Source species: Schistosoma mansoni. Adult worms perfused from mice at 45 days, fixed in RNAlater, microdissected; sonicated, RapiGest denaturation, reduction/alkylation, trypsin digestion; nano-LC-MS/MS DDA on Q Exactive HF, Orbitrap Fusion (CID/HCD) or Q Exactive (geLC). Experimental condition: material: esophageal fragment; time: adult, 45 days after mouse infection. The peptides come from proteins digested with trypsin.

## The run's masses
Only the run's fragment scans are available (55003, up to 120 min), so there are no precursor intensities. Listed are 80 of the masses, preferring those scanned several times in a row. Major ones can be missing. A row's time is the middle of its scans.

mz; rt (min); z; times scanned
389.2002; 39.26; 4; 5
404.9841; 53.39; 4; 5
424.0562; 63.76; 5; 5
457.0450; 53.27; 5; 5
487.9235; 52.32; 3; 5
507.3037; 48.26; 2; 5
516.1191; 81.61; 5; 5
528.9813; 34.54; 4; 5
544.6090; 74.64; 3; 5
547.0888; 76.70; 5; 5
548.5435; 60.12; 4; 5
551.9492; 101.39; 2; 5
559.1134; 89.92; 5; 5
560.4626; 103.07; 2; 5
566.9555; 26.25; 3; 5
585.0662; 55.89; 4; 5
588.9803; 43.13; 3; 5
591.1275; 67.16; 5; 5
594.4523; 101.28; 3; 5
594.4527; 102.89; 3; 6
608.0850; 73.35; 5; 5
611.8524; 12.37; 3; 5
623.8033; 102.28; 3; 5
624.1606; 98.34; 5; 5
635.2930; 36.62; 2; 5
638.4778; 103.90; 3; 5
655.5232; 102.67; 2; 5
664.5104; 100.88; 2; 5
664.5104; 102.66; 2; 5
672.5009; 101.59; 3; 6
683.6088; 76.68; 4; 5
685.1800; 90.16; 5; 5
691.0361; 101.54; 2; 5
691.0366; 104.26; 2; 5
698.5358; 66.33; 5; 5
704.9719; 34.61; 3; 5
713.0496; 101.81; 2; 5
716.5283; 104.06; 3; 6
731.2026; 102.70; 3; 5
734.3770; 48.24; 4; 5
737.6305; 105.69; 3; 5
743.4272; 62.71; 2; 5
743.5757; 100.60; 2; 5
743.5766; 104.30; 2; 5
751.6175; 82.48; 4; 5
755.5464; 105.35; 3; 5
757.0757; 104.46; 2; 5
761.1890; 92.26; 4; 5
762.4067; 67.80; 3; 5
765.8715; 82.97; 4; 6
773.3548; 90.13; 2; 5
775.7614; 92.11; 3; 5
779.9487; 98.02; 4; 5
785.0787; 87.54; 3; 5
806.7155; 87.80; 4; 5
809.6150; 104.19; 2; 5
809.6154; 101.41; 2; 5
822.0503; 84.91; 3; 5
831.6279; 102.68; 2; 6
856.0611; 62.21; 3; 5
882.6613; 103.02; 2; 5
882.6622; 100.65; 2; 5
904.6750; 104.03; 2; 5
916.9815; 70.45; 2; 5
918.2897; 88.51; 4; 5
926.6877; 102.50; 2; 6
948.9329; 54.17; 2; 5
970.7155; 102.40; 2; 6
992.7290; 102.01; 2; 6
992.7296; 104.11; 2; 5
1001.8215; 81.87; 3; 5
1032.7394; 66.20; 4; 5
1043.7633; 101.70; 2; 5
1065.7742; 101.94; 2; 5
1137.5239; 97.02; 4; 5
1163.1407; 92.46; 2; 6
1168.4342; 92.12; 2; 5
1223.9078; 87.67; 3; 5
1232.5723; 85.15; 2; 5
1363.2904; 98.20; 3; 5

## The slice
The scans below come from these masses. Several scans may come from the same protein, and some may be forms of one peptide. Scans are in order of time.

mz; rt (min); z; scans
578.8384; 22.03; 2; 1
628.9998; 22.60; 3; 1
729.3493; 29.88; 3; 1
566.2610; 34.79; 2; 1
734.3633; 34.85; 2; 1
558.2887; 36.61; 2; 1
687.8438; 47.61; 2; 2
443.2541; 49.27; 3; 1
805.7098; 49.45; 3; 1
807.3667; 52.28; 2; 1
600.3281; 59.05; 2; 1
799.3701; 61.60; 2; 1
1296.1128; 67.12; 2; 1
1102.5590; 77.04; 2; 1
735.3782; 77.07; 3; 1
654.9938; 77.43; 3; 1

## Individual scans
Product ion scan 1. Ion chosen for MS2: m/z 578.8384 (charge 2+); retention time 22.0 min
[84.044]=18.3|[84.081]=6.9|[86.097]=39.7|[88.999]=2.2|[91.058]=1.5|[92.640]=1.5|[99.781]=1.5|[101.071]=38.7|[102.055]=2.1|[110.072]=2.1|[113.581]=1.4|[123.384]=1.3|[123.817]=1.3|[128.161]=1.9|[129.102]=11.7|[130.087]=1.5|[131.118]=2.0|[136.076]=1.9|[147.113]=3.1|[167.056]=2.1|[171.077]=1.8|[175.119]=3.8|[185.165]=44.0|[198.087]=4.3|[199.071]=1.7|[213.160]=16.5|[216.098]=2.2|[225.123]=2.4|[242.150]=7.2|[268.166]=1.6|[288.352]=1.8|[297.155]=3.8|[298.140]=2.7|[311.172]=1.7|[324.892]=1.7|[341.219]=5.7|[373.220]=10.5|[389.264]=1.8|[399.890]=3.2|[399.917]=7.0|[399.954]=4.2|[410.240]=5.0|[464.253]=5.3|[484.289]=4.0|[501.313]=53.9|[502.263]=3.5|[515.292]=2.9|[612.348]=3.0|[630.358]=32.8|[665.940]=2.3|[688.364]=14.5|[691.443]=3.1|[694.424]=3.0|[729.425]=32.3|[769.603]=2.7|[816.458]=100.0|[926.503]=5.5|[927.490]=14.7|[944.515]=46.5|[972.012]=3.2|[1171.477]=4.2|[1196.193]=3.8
Ions assigned: 147.113 y1+, 501.313 y4+, 630.358 y5+, 729.425 y6+, 816.458 y7+, 944.515 y8+, 213.160 b2+, 341.219 b3+, 129.102 y1-H2O+, 130.087 y1-NH3+, 484.289 y4-NH3+, 612.348 y5-H2O+, 926.503 y8-H2O+, 927.490 y8-NH3+, 464.253 y8-NH3++, 410.240 b4-H2O+, 185.165 a2+, 198.087 int. QS-H2O, 216.098 int. QS, 242.150 int. LQ, 84.044 immonium E-H2O, 84.081 immonium K-NH3, 86.097 immonium L/I, 101.071 immonium Q, 102.055 immonium E
Match: VLQSVEPTRK
Probability: 99%
Close rivals: none found
Source protein: Putative prefoldin subunit 2 (G4VFN5)

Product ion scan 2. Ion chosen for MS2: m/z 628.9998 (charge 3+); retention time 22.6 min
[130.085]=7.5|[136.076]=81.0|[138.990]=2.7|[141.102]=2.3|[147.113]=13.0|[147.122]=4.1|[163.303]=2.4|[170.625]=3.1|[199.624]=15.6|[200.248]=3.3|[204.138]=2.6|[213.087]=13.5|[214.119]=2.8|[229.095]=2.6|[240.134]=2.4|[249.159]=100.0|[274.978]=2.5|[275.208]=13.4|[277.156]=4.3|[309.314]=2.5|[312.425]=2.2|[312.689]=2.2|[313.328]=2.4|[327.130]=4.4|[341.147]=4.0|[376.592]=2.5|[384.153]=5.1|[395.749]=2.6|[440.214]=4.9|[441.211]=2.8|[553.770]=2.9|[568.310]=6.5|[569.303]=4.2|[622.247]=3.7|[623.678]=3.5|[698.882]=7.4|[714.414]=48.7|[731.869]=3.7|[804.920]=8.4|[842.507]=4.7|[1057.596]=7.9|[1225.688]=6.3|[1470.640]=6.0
Ions assigned: 147.113 y1+, 275.208 y2+, 714.414 y6+, 842.507 y7+, 1057.596 y9+, 1225.688 y11+, 698.882 y13++, 804.920 y15++, 277.156 b2+, 130.085 y1-NH3+, 249.159 a2+, 213.087 int. PD, 214.119 int. NV, 327.130 int. PDN, 341.147 int. PEN, 384.153 int. PDNG, 440.214 int. IPDN, 568.310 int. PENVK, 136.076 immonium Y
Match: YIPDNGPASQKPENVKK
Probability: 99%
Close rivals: none found
Source protein: 2-oxoglutarate dehydrogenase complex component E1 (A0A3Q0KF78)

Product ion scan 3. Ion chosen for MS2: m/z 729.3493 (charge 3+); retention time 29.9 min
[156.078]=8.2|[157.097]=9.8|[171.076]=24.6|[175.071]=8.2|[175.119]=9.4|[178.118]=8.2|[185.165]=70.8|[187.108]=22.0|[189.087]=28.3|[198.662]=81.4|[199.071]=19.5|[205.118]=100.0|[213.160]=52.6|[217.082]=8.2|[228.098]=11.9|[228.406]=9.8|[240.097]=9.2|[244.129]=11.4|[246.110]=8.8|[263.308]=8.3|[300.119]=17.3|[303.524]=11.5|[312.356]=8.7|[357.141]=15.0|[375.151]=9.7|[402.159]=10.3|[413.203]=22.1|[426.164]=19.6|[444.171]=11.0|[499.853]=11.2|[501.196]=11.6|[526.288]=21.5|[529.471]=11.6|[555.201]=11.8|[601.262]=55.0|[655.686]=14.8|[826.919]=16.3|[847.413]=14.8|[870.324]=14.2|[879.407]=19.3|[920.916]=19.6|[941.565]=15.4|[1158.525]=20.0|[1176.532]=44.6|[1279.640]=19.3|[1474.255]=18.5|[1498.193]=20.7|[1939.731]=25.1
Ions assigned: 205.118 y2+, 217.082 b2+, 375.151 b4+, 847.413 b8+, 1176.532 b11+, 187.108 y2-H2O+, 199.071 b2-H2O+, 300.119 b3-H2O+, 357.141 b4-H2O+, 444.171 b5-H2O+, 1158.525 b11-H2O+, 189.087 a2+, 228.098 int. STG-H2O, 244.129 int. SGV, 246.110 int. STG
Match: ESTGSEKKDDVSSSSTSGVLVS
Probability: 60%
Close rivals: none found
Source protein: Putative prefoldin subunit 2 (G4VFN5), if the peptide is right

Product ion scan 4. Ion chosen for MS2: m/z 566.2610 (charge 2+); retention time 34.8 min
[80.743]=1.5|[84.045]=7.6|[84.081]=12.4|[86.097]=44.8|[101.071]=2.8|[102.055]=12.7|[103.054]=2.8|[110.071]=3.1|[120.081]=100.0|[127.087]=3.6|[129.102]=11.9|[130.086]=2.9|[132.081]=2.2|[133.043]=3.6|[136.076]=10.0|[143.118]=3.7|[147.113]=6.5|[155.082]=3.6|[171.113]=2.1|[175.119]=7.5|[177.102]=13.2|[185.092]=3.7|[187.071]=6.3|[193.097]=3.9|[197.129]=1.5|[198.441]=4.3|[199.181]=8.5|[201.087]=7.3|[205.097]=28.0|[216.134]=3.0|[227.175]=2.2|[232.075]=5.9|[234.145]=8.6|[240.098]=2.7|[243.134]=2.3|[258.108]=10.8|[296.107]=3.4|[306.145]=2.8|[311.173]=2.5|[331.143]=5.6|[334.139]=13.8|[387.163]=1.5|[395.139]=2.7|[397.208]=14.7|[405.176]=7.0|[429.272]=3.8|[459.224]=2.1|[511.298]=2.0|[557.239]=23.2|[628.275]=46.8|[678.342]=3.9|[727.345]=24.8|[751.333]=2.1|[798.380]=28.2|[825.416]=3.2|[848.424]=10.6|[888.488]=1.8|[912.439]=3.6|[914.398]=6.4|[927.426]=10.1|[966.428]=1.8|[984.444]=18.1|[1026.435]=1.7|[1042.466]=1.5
Ions assigned: 147.113 y1+, 234.145 y2+, 397.208 y3+, 557.239 y4+, 628.275 y5+, 727.345 y6+, 798.380 y7+, 927.426 y8+, 984.444 y9+, 205.097 b2+, 334.139 b3+, 405.176 b4+, 129.102 y1-H2O+, 130.086 y1-NH3+, 216.134 y2-H2O+, 966.428 y9-H2O+, 387.163 b4-H2O+, 177.102 a2+, 306.145 a3+, 143.118 int. AV-CO, 171.113 int. AV, 187.071 int. GE, 201.087 int. EA, 232.075 int. AC[+57.0215], 240.098 int. GEA-H2O, 258.108 int. GEA, 331.143 int. VAC[+57.0215], 395.139 int. AC[+57.0215]Y, 84.045 immonium E-H2O, 84.081 immonium K-NH3, 102.055 immonium E, 120.081 immonium F, 133.043 immonium C(cam), 136.076 immonium Y
Match: FGEAVAC[+57.0215]YSK
Probability: 99%
Close rivals: none found
Source protein: Putative heat shock protein 70 (Hsp70)-interacting protein (A0A3Q0KH17)

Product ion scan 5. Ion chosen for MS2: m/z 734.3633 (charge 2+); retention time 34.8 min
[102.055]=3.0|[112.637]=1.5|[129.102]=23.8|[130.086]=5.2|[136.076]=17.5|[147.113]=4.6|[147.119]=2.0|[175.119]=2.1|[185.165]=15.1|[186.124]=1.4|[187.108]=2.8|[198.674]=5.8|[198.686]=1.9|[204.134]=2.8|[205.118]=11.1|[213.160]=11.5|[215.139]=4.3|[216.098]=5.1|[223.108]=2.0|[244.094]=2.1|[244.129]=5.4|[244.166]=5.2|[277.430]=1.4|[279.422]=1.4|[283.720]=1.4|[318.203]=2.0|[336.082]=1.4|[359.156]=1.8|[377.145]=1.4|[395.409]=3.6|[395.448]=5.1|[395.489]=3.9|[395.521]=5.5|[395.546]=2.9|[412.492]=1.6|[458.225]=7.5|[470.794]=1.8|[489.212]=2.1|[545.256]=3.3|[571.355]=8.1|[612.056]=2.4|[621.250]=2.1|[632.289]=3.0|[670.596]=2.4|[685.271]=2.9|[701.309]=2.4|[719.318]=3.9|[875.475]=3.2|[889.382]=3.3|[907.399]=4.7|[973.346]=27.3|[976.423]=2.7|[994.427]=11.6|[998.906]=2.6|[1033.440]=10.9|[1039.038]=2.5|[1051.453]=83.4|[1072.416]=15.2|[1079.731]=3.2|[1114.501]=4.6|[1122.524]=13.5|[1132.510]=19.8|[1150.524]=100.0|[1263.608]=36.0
Ions assigned: 205.118 y2+, 318.203 y3+, 244.129 b2+, 359.156 b3+, 458.225 b4+, 545.256 b5+, 632.289 b6+, 719.318 b7+, 907.399 b9+, 994.427 b10+, 1051.453 b11+, 1150.524 b12+, 1263.608 b13+, 187.108 y2-H2O+, 701.309 b7-H2O+, 889.382 b9-H2O+, 976.423 b10-H2O+, 489.212 b10-NH3++, 1033.440 b11-H2O+, 1132.510 b12-H2O+, 1122.524 a12+, 185.165 int. VL-CO, 213.160 int. VL
Match: KDDVSSSSTSGVLVS
Probability: 99%
Close rivals: none found
Source protein: Putative prefoldin subunit 2 (G4VFN5)

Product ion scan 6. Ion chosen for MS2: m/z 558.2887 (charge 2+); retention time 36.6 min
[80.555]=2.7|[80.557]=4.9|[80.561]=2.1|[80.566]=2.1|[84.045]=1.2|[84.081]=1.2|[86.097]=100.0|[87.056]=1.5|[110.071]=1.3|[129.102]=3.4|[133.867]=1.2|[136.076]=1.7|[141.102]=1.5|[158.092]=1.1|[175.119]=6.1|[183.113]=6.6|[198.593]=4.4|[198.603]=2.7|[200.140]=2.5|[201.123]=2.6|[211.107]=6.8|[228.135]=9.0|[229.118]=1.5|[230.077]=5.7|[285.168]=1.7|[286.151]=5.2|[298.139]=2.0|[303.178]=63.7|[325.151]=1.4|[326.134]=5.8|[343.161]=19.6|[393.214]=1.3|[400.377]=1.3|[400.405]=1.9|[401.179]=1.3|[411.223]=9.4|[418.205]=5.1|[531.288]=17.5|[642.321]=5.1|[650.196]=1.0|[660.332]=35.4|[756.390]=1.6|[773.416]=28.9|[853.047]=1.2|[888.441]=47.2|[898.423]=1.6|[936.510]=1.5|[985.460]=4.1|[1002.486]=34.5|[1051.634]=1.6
Ions assigned: 175.119 y1+, 303.178 y2+, 418.205 y3+, 531.288 y4+, 660.332 y5+, 773.416 y6+, 888.441 y7+, 1002.486 y8+, 228.135 b2+, 343.161 b3+, 158.092 y1-NH3+, 285.168 y2-H2O+, 286.151 y2-NH3+, 401.179 y3-NH3+, 642.321 y5-H2O+, 756.390 y6-NH3+, 985.460 y8-NH3+, 211.107 b2-NH3+, 325.151 b3-H2O+, 326.134 b3-NH3+, 200.140 a2+, 201.123 int. DL-CO, 229.118 int. DL, 230.077 int. ND, 84.045 immonium E-H2O, 86.097 immonium L/I, 87.056 immonium N
Match: INDLELDQR
Probability: 99%
Close rivals: none found
Source protein: Putative prefoldin subunit 2 (G4VFN5)

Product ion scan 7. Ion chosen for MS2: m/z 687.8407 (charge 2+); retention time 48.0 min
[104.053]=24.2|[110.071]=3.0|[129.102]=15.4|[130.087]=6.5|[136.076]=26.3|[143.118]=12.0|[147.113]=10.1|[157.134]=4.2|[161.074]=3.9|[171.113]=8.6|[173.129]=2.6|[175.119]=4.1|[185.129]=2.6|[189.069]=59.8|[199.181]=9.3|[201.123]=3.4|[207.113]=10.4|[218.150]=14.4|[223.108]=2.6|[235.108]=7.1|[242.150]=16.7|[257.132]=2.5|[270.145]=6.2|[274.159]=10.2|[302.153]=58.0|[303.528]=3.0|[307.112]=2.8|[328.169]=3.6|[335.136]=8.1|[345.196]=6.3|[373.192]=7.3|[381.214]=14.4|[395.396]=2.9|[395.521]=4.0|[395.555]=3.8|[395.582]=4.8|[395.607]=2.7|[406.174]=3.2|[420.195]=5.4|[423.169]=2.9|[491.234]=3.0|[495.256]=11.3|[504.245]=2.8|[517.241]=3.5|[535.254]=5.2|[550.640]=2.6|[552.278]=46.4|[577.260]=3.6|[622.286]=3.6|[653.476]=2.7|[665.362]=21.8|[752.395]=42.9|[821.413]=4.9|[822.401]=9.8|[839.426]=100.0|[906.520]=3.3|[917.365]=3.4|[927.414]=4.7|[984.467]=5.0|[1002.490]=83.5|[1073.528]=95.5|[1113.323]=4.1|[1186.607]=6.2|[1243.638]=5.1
Ions assigned: 147.113 y1+, 218.150 y2+, 381.214 y3+, 495.256 y4+, 552.278 y5+, 665.362 y6+, 752.395 y7+, 839.426 y8+, 1002.490 y9+, 1073.528 y10+, 1186.607 y11+, 1243.638 y12+, 189.069 b2+, 302.153 b3+, 373.192 b4+, 129.102 y1-H2O+, 130.087 y1-NH3+, 201.123 y2-NH3+, 535.254 y5-NH3+, 821.413 y8-H2O+, 822.401 y8-NH3+, 161.074 a2+, 274.159 a3+, 345.196 a4+, 143.118 int. GI-CO, 157.134 int. IA-CO, 171.113 int. GI, 185.129 int. IA, 207.113 int. AY-CO, 235.108 int. AY, 242.150 int. GIA, 335.136 int. GNY, 406.174 int. GNYA, 104.053 immonium M, 136.076 immonium Y
Match: MGIAYSSIGNYAK
Probability: 99%
Close rivals: none found
Source protein: Putative heat shock protein 70 (Hsp70)-interacting protein (A0A3Q0KH17)

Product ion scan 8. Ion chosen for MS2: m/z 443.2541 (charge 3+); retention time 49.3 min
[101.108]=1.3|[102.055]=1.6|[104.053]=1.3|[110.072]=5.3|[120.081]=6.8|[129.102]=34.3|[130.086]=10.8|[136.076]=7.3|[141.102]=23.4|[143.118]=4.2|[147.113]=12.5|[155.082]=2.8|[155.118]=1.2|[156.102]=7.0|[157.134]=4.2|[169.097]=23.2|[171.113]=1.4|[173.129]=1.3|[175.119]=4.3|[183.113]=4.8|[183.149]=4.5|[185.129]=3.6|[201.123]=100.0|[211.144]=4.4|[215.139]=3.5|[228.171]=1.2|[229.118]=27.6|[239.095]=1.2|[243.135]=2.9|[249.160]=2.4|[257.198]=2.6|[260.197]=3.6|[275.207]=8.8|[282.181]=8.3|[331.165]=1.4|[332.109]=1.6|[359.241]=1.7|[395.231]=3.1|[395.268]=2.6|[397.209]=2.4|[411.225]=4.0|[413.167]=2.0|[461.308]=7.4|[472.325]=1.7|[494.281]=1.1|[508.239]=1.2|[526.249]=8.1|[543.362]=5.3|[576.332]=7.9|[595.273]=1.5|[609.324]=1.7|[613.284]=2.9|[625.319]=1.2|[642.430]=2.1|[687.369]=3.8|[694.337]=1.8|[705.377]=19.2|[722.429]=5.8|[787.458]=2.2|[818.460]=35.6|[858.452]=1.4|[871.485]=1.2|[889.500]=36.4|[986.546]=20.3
Ions assigned: 147.113 y1+, 275.207 y2+, 461.308 y4+, 576.332 y5+, 705.377 y6+, 818.460 y7+, 889.500 y8+, 986.546 y9+, 229.118 b2+, 129.102 y1-H2O+, 130.086 y1-NH3+, 257.198 y2-H2O+, 687.369 y6-H2O+, 871.485 y8-H2O+, 201.123 a2+, 141.102 int. PA-CO, 157.134 int. AL-CO, 169.097 int. PA, 183.149 int. LP-CO, 185.129 int. AL, 211.144 int. LP, 228.171 int. VK, 282.181 int. LPA, 332.109 int. EDS, 395.268 int. ILPA, 411.225 int. PALE, 526.249 int. PALED, 613.284 int. PALEDS, 101.108 immonium K, 102.055 immonium E
Match: DILPALEDSVKK
Probability: 99%
Close rivals: none found
Source protein: Putative prefoldin subunit 2 (G4VFN5)
Looks chimeric with: ELVALIAR (2+), giving 175.119 y1+, 243.135 b2+, 359.241 y3+, 472.325 y4+, 543.362 y5+, 642.430 y6+

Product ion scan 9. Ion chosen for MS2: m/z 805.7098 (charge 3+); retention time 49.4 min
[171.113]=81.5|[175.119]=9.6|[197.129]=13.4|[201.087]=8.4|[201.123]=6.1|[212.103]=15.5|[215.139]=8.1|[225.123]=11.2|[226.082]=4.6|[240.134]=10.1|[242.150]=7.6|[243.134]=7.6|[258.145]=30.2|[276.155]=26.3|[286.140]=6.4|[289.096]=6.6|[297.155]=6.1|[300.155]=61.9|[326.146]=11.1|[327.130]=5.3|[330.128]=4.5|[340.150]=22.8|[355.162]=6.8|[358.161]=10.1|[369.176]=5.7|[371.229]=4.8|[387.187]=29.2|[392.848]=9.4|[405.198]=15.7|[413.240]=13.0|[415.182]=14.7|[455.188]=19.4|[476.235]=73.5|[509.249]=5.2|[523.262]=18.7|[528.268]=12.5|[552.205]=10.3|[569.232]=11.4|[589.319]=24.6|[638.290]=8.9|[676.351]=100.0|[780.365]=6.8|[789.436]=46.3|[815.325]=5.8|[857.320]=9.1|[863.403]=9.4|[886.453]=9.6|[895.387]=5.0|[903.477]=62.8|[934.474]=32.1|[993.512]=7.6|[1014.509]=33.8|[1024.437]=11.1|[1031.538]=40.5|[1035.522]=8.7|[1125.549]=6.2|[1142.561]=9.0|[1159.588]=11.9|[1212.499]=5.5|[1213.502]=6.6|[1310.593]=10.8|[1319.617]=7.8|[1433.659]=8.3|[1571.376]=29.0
Ions assigned: 276.155 y2+, 405.198 y3+, 476.235 y4+, 589.319 y5+, 676.351 y6+, 789.436 y7+, 903.477 y8+, 1031.538 y9+, 1159.588 y10+, 1319.617 y11+, 1433.659 y12+, 171.113 b2+, 300.155 b3+, 413.240 b4+, 528.268 b5+, 258.145 y2-H2O+, 387.187 y3-H2O+, 886.453 y8-NH3+, 1014.509 y9-NH3+, 1142.561 y10-NH3+, 201.087 int. AE, 201.123 int. LS, 212.103 int. PN, 215.139 int. LE-CO, 225.123 int. LE-H2O, 243.134 int. LE, 289.096 int. C[+57.0215]Q, 326.146 int. PNN, 327.130 int. DPN, 330.128 int. AEE, 340.150 int. ELD-H2O, 358.161 int. ELD, 455.188 int. PNNE, 569.232 int. PNNEN
Match: GLELDPNNENC[+57.0215]QQNLSIAEEK
Probability: 99%
Close rivals: none found
Source protein: Putative heat shock protein 70 (Hsp70)-interacting protein (A0A3Q0KH17)

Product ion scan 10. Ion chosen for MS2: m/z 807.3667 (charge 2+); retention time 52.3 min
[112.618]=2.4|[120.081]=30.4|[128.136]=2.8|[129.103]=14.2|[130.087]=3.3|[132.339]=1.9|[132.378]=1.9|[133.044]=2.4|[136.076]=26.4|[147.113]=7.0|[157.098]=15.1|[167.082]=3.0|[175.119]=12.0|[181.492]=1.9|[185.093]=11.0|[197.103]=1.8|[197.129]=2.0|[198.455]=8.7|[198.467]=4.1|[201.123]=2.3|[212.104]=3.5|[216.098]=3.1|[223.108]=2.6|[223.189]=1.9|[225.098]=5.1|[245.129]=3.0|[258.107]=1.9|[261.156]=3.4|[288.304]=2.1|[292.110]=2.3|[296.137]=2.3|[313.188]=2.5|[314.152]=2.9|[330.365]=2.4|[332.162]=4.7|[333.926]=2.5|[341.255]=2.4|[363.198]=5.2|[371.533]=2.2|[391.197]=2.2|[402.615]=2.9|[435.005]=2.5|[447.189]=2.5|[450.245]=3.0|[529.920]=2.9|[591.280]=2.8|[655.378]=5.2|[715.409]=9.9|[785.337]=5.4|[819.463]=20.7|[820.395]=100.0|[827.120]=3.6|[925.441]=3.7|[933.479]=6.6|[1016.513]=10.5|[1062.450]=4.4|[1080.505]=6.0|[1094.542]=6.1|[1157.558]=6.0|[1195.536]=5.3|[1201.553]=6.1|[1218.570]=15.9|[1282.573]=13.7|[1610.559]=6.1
Ions assigned: 175.119 y1+, 450.245 y3+, 820.395 y7+, 933.479 y8+, 1080.505 y9+, 1195.536 y10+, 1282.573 y11+, 185.093 b2+, 332.162 b3+, 1016.513 y9-CH4SO+, 1218.570 y11-CH4SO+, 167.082 b2-H2O+, 314.152 b3-H2O+, 157.098 a2+, 245.129 int. PF, 447.189 int. PFSD, 120.081 immonium F
Match: SPFSDM[+15.9949]LPGSEFQR
Probability: 99%
Close rivals: none found
Source protein: 2-oxoglutarate dehydrogenase complex component E1 (A0A3Q0KF78)

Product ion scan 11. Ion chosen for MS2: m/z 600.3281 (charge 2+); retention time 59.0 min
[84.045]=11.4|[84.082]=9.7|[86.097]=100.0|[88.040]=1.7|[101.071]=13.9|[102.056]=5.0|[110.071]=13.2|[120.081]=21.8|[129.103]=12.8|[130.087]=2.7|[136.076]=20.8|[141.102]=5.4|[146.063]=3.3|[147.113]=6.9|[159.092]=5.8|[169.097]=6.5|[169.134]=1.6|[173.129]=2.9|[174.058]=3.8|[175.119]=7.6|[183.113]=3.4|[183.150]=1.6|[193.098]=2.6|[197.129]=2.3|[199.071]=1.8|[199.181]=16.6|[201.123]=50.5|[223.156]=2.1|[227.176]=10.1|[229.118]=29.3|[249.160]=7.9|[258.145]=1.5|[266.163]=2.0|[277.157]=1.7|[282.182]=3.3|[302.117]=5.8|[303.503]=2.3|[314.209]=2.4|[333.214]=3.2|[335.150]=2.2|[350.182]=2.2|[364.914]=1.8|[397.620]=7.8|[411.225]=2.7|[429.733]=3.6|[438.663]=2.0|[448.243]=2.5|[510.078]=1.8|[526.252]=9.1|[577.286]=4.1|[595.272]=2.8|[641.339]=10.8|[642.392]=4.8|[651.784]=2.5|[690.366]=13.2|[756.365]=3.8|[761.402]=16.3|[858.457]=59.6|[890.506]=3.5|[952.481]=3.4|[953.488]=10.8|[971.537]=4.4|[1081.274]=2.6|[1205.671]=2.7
Compared with scan 8, the neutral mass is about 128.10 Da lighter. Recurring here: that scan's b2+ and y1+. Shifted by that mass: scan 8's y4+ to 333.214 (y3+ here), y5+ to 448.243 (y4+ here), y6+ to 577.286 (y5+ here), y7+ to 690.366 (y6+ here), y8+ to 761.402 (y7+ here).
Ions assigned: 147.113 y1+, 333.214 y3+, 448.243 y4+, 577.286 y5+, 690.366 y6+, 761.402 y7+, 858.457 y8+, 429.733 y8++, 971.537 y9+, 229.118 b2+, 129.103 y1-H2O+, 130.087 y1-NH3+, 88.040 a1+, 201.123 a2+, 314.209 a3+, 141.102 int. PA-CO, 169.097 int. PA, 199.181 int. IL-CO, 227.176 int. IL, 282.182 int. LPA, 411.225 int. PALE, 526.252 int. PALED, 84.045 immonium E-H2O, 84.082 immonium K-NH3, 86.097 immonium L/I, 102.056 immonium E
Match: DILPALEDSVK
Probability: 99%
Close rivals: none found
Source protein: Putative prefoldin subunit 2 (G4VFN5)

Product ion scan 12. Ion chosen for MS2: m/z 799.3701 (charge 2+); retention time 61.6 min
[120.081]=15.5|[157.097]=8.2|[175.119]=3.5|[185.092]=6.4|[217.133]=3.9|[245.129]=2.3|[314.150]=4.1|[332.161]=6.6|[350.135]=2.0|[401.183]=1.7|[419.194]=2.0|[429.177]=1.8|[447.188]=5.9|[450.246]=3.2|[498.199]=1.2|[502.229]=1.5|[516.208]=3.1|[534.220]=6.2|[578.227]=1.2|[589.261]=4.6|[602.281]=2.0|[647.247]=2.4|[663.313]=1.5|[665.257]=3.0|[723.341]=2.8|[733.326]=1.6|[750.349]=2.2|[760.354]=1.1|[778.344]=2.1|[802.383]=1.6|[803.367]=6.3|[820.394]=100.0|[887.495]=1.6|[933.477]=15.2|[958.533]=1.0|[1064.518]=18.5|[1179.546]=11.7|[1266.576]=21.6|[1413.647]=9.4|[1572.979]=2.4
Compared with scan 10, the neutral mass is about 15.99 Da lighter. Recurring here: that scan's b2+, b3+, y1+, y3+, y7+ and y8+. Shifted by that mass: that scan's y9+ to 1064.518, y10+ to 1179.546, y11+ to 1266.576.
Ions assigned: 175.119 y1+, 450.246 y3+, 723.341 y6+, 820.394 y7+, 933.477 y8+, 1064.518 y9+, 1179.546 y10+, 1266.576 y11+, 1413.647 y12+, 185.092 b2+, 332.161 b3+, 419.194 b4+, 534.220 b5+, 665.257 b6+, 778.344 b7+, 802.383 y7-H2O+, 803.367 y7-NH3+, 314.150 b3-H2O+, 401.183 b4-H2O+, 516.208 b5-H2O+, 647.247 b6-H2O+, 157.097 a2+, 750.349 a7+, 217.133 int. PF-CO, 245.129 int. PF, 350.135 int. FSD, 447.188 int. PFSD, 578.227 int. PFSDM, 120.081 immonium F
Match: SPFSDMLPGSEFQR
Probability: 99%
Close rivals: none found
Source protein: 2-oxoglutarate dehydrogenase complex component E1 (A0A3Q0KF78)

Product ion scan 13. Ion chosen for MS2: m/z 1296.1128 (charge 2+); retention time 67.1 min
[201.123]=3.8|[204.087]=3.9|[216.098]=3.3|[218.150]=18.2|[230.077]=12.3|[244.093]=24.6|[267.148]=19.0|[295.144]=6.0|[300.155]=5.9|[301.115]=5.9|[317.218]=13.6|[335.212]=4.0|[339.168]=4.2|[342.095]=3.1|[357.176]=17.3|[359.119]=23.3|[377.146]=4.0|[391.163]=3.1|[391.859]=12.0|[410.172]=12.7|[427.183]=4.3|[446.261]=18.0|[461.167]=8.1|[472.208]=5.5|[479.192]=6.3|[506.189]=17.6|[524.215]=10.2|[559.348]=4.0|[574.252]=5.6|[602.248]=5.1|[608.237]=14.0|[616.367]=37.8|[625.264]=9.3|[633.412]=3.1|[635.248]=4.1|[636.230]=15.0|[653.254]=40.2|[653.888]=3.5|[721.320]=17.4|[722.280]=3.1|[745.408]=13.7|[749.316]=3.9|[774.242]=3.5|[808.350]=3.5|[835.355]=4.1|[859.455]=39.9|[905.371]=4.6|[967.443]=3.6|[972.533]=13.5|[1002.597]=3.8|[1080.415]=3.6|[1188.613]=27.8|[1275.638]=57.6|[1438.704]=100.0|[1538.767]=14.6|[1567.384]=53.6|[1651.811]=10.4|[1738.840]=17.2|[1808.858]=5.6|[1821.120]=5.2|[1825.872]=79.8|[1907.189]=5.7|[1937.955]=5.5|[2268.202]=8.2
Ions assigned: 218.150 y2+, 317.218 y3+, 446.261 y4+, 559.348 y5+, 616.367 y6+, 745.408 y7+, 859.455 y8+, 972.533 y9+, 1188.613 y11+, 1275.638 y12+, 1438.704 y13+, 1651.811 y15+, 1738.840 y16+, 1825.872 y17+, 295.144 b2+, 410.172 b3+, 524.215 b4+, 653.254 b5+, 201.123 y2-NH3+, 1808.858 y17-NH3+, 635.248 b5-H2O+, 636.230 b5-NH3+, 749.316 b6-NH3+, 835.355 b7-H2O+, 267.148 a2+, 625.264 a5+, 216.098 int. NE-CO, 230.077 int. DN, 244.093 int. NE, 300.155 int. EGL, 301.115 int. NEG, 339.168 int. NEI-H2O, 357.176 int. NEI, 359.119 int. DNE, 377.146 int. FDN, 506.189 int. FDNE
Match: FFDNEISSNVYSSEINEGLEVAK
Probability: 99%
Close rivals: none found
Source protein: Putative heat shock protein 70 (Hsp70)-interacting protein (A0A3Q0KH17)

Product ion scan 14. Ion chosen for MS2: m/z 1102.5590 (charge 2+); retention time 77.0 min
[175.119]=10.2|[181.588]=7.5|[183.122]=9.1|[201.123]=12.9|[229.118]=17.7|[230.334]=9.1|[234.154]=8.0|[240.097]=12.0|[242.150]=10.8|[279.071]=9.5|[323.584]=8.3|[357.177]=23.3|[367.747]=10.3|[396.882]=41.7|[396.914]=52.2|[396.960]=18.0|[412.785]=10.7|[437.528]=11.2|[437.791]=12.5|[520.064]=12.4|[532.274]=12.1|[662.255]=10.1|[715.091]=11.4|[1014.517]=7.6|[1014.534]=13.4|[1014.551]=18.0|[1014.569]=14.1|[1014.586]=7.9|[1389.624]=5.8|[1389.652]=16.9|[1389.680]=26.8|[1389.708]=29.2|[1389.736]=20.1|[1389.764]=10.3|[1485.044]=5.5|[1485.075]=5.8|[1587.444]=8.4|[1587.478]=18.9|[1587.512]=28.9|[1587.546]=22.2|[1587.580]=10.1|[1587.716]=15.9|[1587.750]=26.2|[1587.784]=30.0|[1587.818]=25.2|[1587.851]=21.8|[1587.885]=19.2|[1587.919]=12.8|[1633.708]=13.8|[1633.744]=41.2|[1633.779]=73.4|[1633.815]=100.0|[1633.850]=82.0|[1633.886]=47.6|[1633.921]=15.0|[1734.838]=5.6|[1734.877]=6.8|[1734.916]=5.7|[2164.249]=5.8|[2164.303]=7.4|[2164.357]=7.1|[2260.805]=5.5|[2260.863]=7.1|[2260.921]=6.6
Ions assigned: 175.119 y1+, 532.274 y4+, 1014.551 y8+, 1389.708 y11+, 1633.815 y13+, 1734.877 y14+, 229.118 b2+, 357.177 b3+, 201.123 a2+
Match: VEQLTPFPYDLIQQDLER
Probability: 90%
Close rivals: none found
Source protein: 2-oxoglutarate dehydrogenase complex component E1 (A0A3Q0KF78)

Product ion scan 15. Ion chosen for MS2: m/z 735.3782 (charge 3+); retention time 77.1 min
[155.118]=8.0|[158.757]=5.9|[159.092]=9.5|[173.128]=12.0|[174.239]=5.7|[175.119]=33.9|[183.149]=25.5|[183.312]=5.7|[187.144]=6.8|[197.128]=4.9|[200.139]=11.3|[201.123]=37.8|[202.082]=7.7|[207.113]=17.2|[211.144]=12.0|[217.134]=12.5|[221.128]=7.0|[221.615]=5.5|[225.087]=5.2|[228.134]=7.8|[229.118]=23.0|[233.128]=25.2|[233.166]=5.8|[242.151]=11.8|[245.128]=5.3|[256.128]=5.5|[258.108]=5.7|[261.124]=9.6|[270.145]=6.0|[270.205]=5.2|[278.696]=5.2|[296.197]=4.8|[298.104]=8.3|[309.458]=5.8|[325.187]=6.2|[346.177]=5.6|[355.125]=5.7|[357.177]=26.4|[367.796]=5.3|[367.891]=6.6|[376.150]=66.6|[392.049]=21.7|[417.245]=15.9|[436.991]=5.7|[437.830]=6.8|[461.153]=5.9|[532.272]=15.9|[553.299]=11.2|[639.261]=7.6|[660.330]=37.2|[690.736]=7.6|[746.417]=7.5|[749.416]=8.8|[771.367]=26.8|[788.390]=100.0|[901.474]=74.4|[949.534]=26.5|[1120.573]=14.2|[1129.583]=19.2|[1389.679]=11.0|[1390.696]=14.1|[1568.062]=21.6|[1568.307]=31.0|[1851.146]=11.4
Same neutral mass as scan 14, at another charge and at about the same time. Recurring here: that scan's b2+, b3+, y1+ and y4+.
Ions assigned: 175.119 y1+, 417.245 y3+, 532.272 y4+, 660.330 y5+, 788.390 y6+, 901.474 y7+, 1129.583 y9+, 229.118 b2+, 357.177 b3+, 771.367 y6-NH3+, 553.299 b5-H2O+, 201.123 a2+, 217.134 int. PF-CO, 233.128 int. PY-CO, 242.151 int. QL, 245.128 int. PF, 258.108 int. EQ, 261.124 int. PY, 346.177 int. TPF, 376.150 int. PYD
Match: VEQLTPFPYDLIQQDLER
Probability: 99%
Close rivals: none found
Source protein: 2-oxoglutarate dehydrogenase complex component E1 (A0A3Q0KF78)

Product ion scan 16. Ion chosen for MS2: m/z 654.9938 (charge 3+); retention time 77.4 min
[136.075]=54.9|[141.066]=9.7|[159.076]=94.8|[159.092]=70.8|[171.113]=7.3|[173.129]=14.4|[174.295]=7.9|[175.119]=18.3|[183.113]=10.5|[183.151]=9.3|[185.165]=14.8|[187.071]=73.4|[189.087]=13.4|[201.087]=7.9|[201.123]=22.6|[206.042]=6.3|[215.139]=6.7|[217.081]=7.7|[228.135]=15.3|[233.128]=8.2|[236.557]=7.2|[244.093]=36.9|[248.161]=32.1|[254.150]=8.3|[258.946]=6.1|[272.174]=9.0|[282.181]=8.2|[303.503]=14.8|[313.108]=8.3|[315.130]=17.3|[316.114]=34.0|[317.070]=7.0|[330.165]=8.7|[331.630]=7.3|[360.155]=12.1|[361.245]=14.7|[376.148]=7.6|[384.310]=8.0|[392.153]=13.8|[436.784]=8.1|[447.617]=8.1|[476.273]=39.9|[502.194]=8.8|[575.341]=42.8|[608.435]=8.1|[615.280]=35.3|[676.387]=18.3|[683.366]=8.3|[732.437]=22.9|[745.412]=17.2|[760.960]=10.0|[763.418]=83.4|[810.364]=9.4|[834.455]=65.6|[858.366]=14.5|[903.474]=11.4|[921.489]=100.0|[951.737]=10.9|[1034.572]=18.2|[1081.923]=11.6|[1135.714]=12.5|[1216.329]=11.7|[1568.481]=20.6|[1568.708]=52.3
Ions assigned: 248.161 y2+, 361.245 y3+, 476.273 y4+, 575.341 y5+, 676.387 y6+, 763.418 y7+, 834.455 y8+, 921.489 y9+, 1034.572 y10+, 187.071 b2+, 316.114 b3+, 502.194 b4+, 615.280 b5+, 858.366 b7+, 745.412 y7-H2O+, 903.474 y9-H2O+, 159.076 a2+, 173.129 int. LS-CO, 183.113 int. LS-H2O, 189.087 int. ST, 201.087 int. AE, 201.123 int. LS, 215.139 int. LT, 228.135 int. LN, 244.093 int. NE, 315.130 int. NEA, 330.165 int. DLT, 159.092 immonium W
Match: DAEWLNEALSASTVDLTK
Probability: 99%
Close rivals: none found
Source protein: Putative hsp70 binding protein hspbp (G4VIK7)

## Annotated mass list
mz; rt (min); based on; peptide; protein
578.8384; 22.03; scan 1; VLQSVEPTRK; Putative prefoldin subunit 2 (G4VFN5)
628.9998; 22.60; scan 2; YIPDNGPASQKPENVKK; 2-oxoglutarate dehydrogenase complex component E1 (A0A3Q0KF78)
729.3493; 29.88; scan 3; ESTGSEKKDDVSSSSTSGVLVS (uncertain); Putative prefoldin subunit 2 (G4VFN5), if the peptide is right
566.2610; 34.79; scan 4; FGEAVAC[+57.0215]YSK; Putative heat shock protein 70 (Hsp70)-interacting protein (A0A3Q0KH17)
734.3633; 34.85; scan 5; KDDVSSSSTSGVLVS; Putative prefoldin subunit 2 (G4VFN5)
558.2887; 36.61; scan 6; INDLELDQR; Putative prefoldin subunit 2 (G4VFN5)
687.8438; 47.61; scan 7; MGIAYSSIGNYAK; Putative heat shock protein 70 (Hsp70)-interacting protein (A0A3Q0KH17)
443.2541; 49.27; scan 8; DILPALEDSVKK; Putative prefoldin subunit 2 (G4VFN5)
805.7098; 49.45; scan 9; GLELDPNNENC[+57.0215]QQNLSIAEEK; Putative heat shock protein 70 (Hsp70)-interacting protein (A0A3Q0KH17)
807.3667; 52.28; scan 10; SPFSDM[+15.9949]LPGSEFQR; 2-oxoglutarate dehydrogenase complex component E1 (A0A3Q0KF78)
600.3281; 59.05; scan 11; DILPALEDSVK; Putative prefoldin subunit 2 (G4VFN5)
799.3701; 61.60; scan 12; SPFSDMLPGSEFQR; 2-oxoglutarate dehydrogenase complex component E1 (A0A3Q0KF78)
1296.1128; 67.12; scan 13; FFDNEISSNVYSSEINEGLEVAK; Putative heat shock protein 70 (Hsp70)-interacting protein (A0A3Q0KH17)
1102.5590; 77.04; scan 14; VEQLTPFPYDLIQQDLER; 2-oxoglutarate dehydrogenase complex component E1 (A0A3Q0KF78)
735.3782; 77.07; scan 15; VEQLTPFPYDLIQQDLER; 2-oxoglutarate dehydrogenase complex component E1 (A0A3Q0KF78)
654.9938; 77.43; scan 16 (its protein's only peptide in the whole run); DAEWLNEALSASTVDLTK; Putative hsp70 binding protein hspbp (G4VIK7) (rests on one peptide)

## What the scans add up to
- Scans 1, 5, 6, 8 and 11: 5 peptides of Putative prefoldin subunit 2 (G4VFN5). These scans cover residues 35-43, 51-60, 76-87 and 129-143 of its 143 residues. Scan 3 may belong here too.
- Scans 2, 10, 12, 14 and 15: 3 peptides of 2-oxoglutarate dehydrogenase complex component E1 (A0A3Q0KF78). These scans cover residues 848-878 and 908-925 of its 1001 residues.
- Scans 4, 7, 9 and 13: 4 peptides of Putative heat shock protein 70 (Hsp70)-interacting protein (A0A3Q0KH17). These scans cover residues 14-36, 99-108, 157-169 and 177-197 of its 350 residues.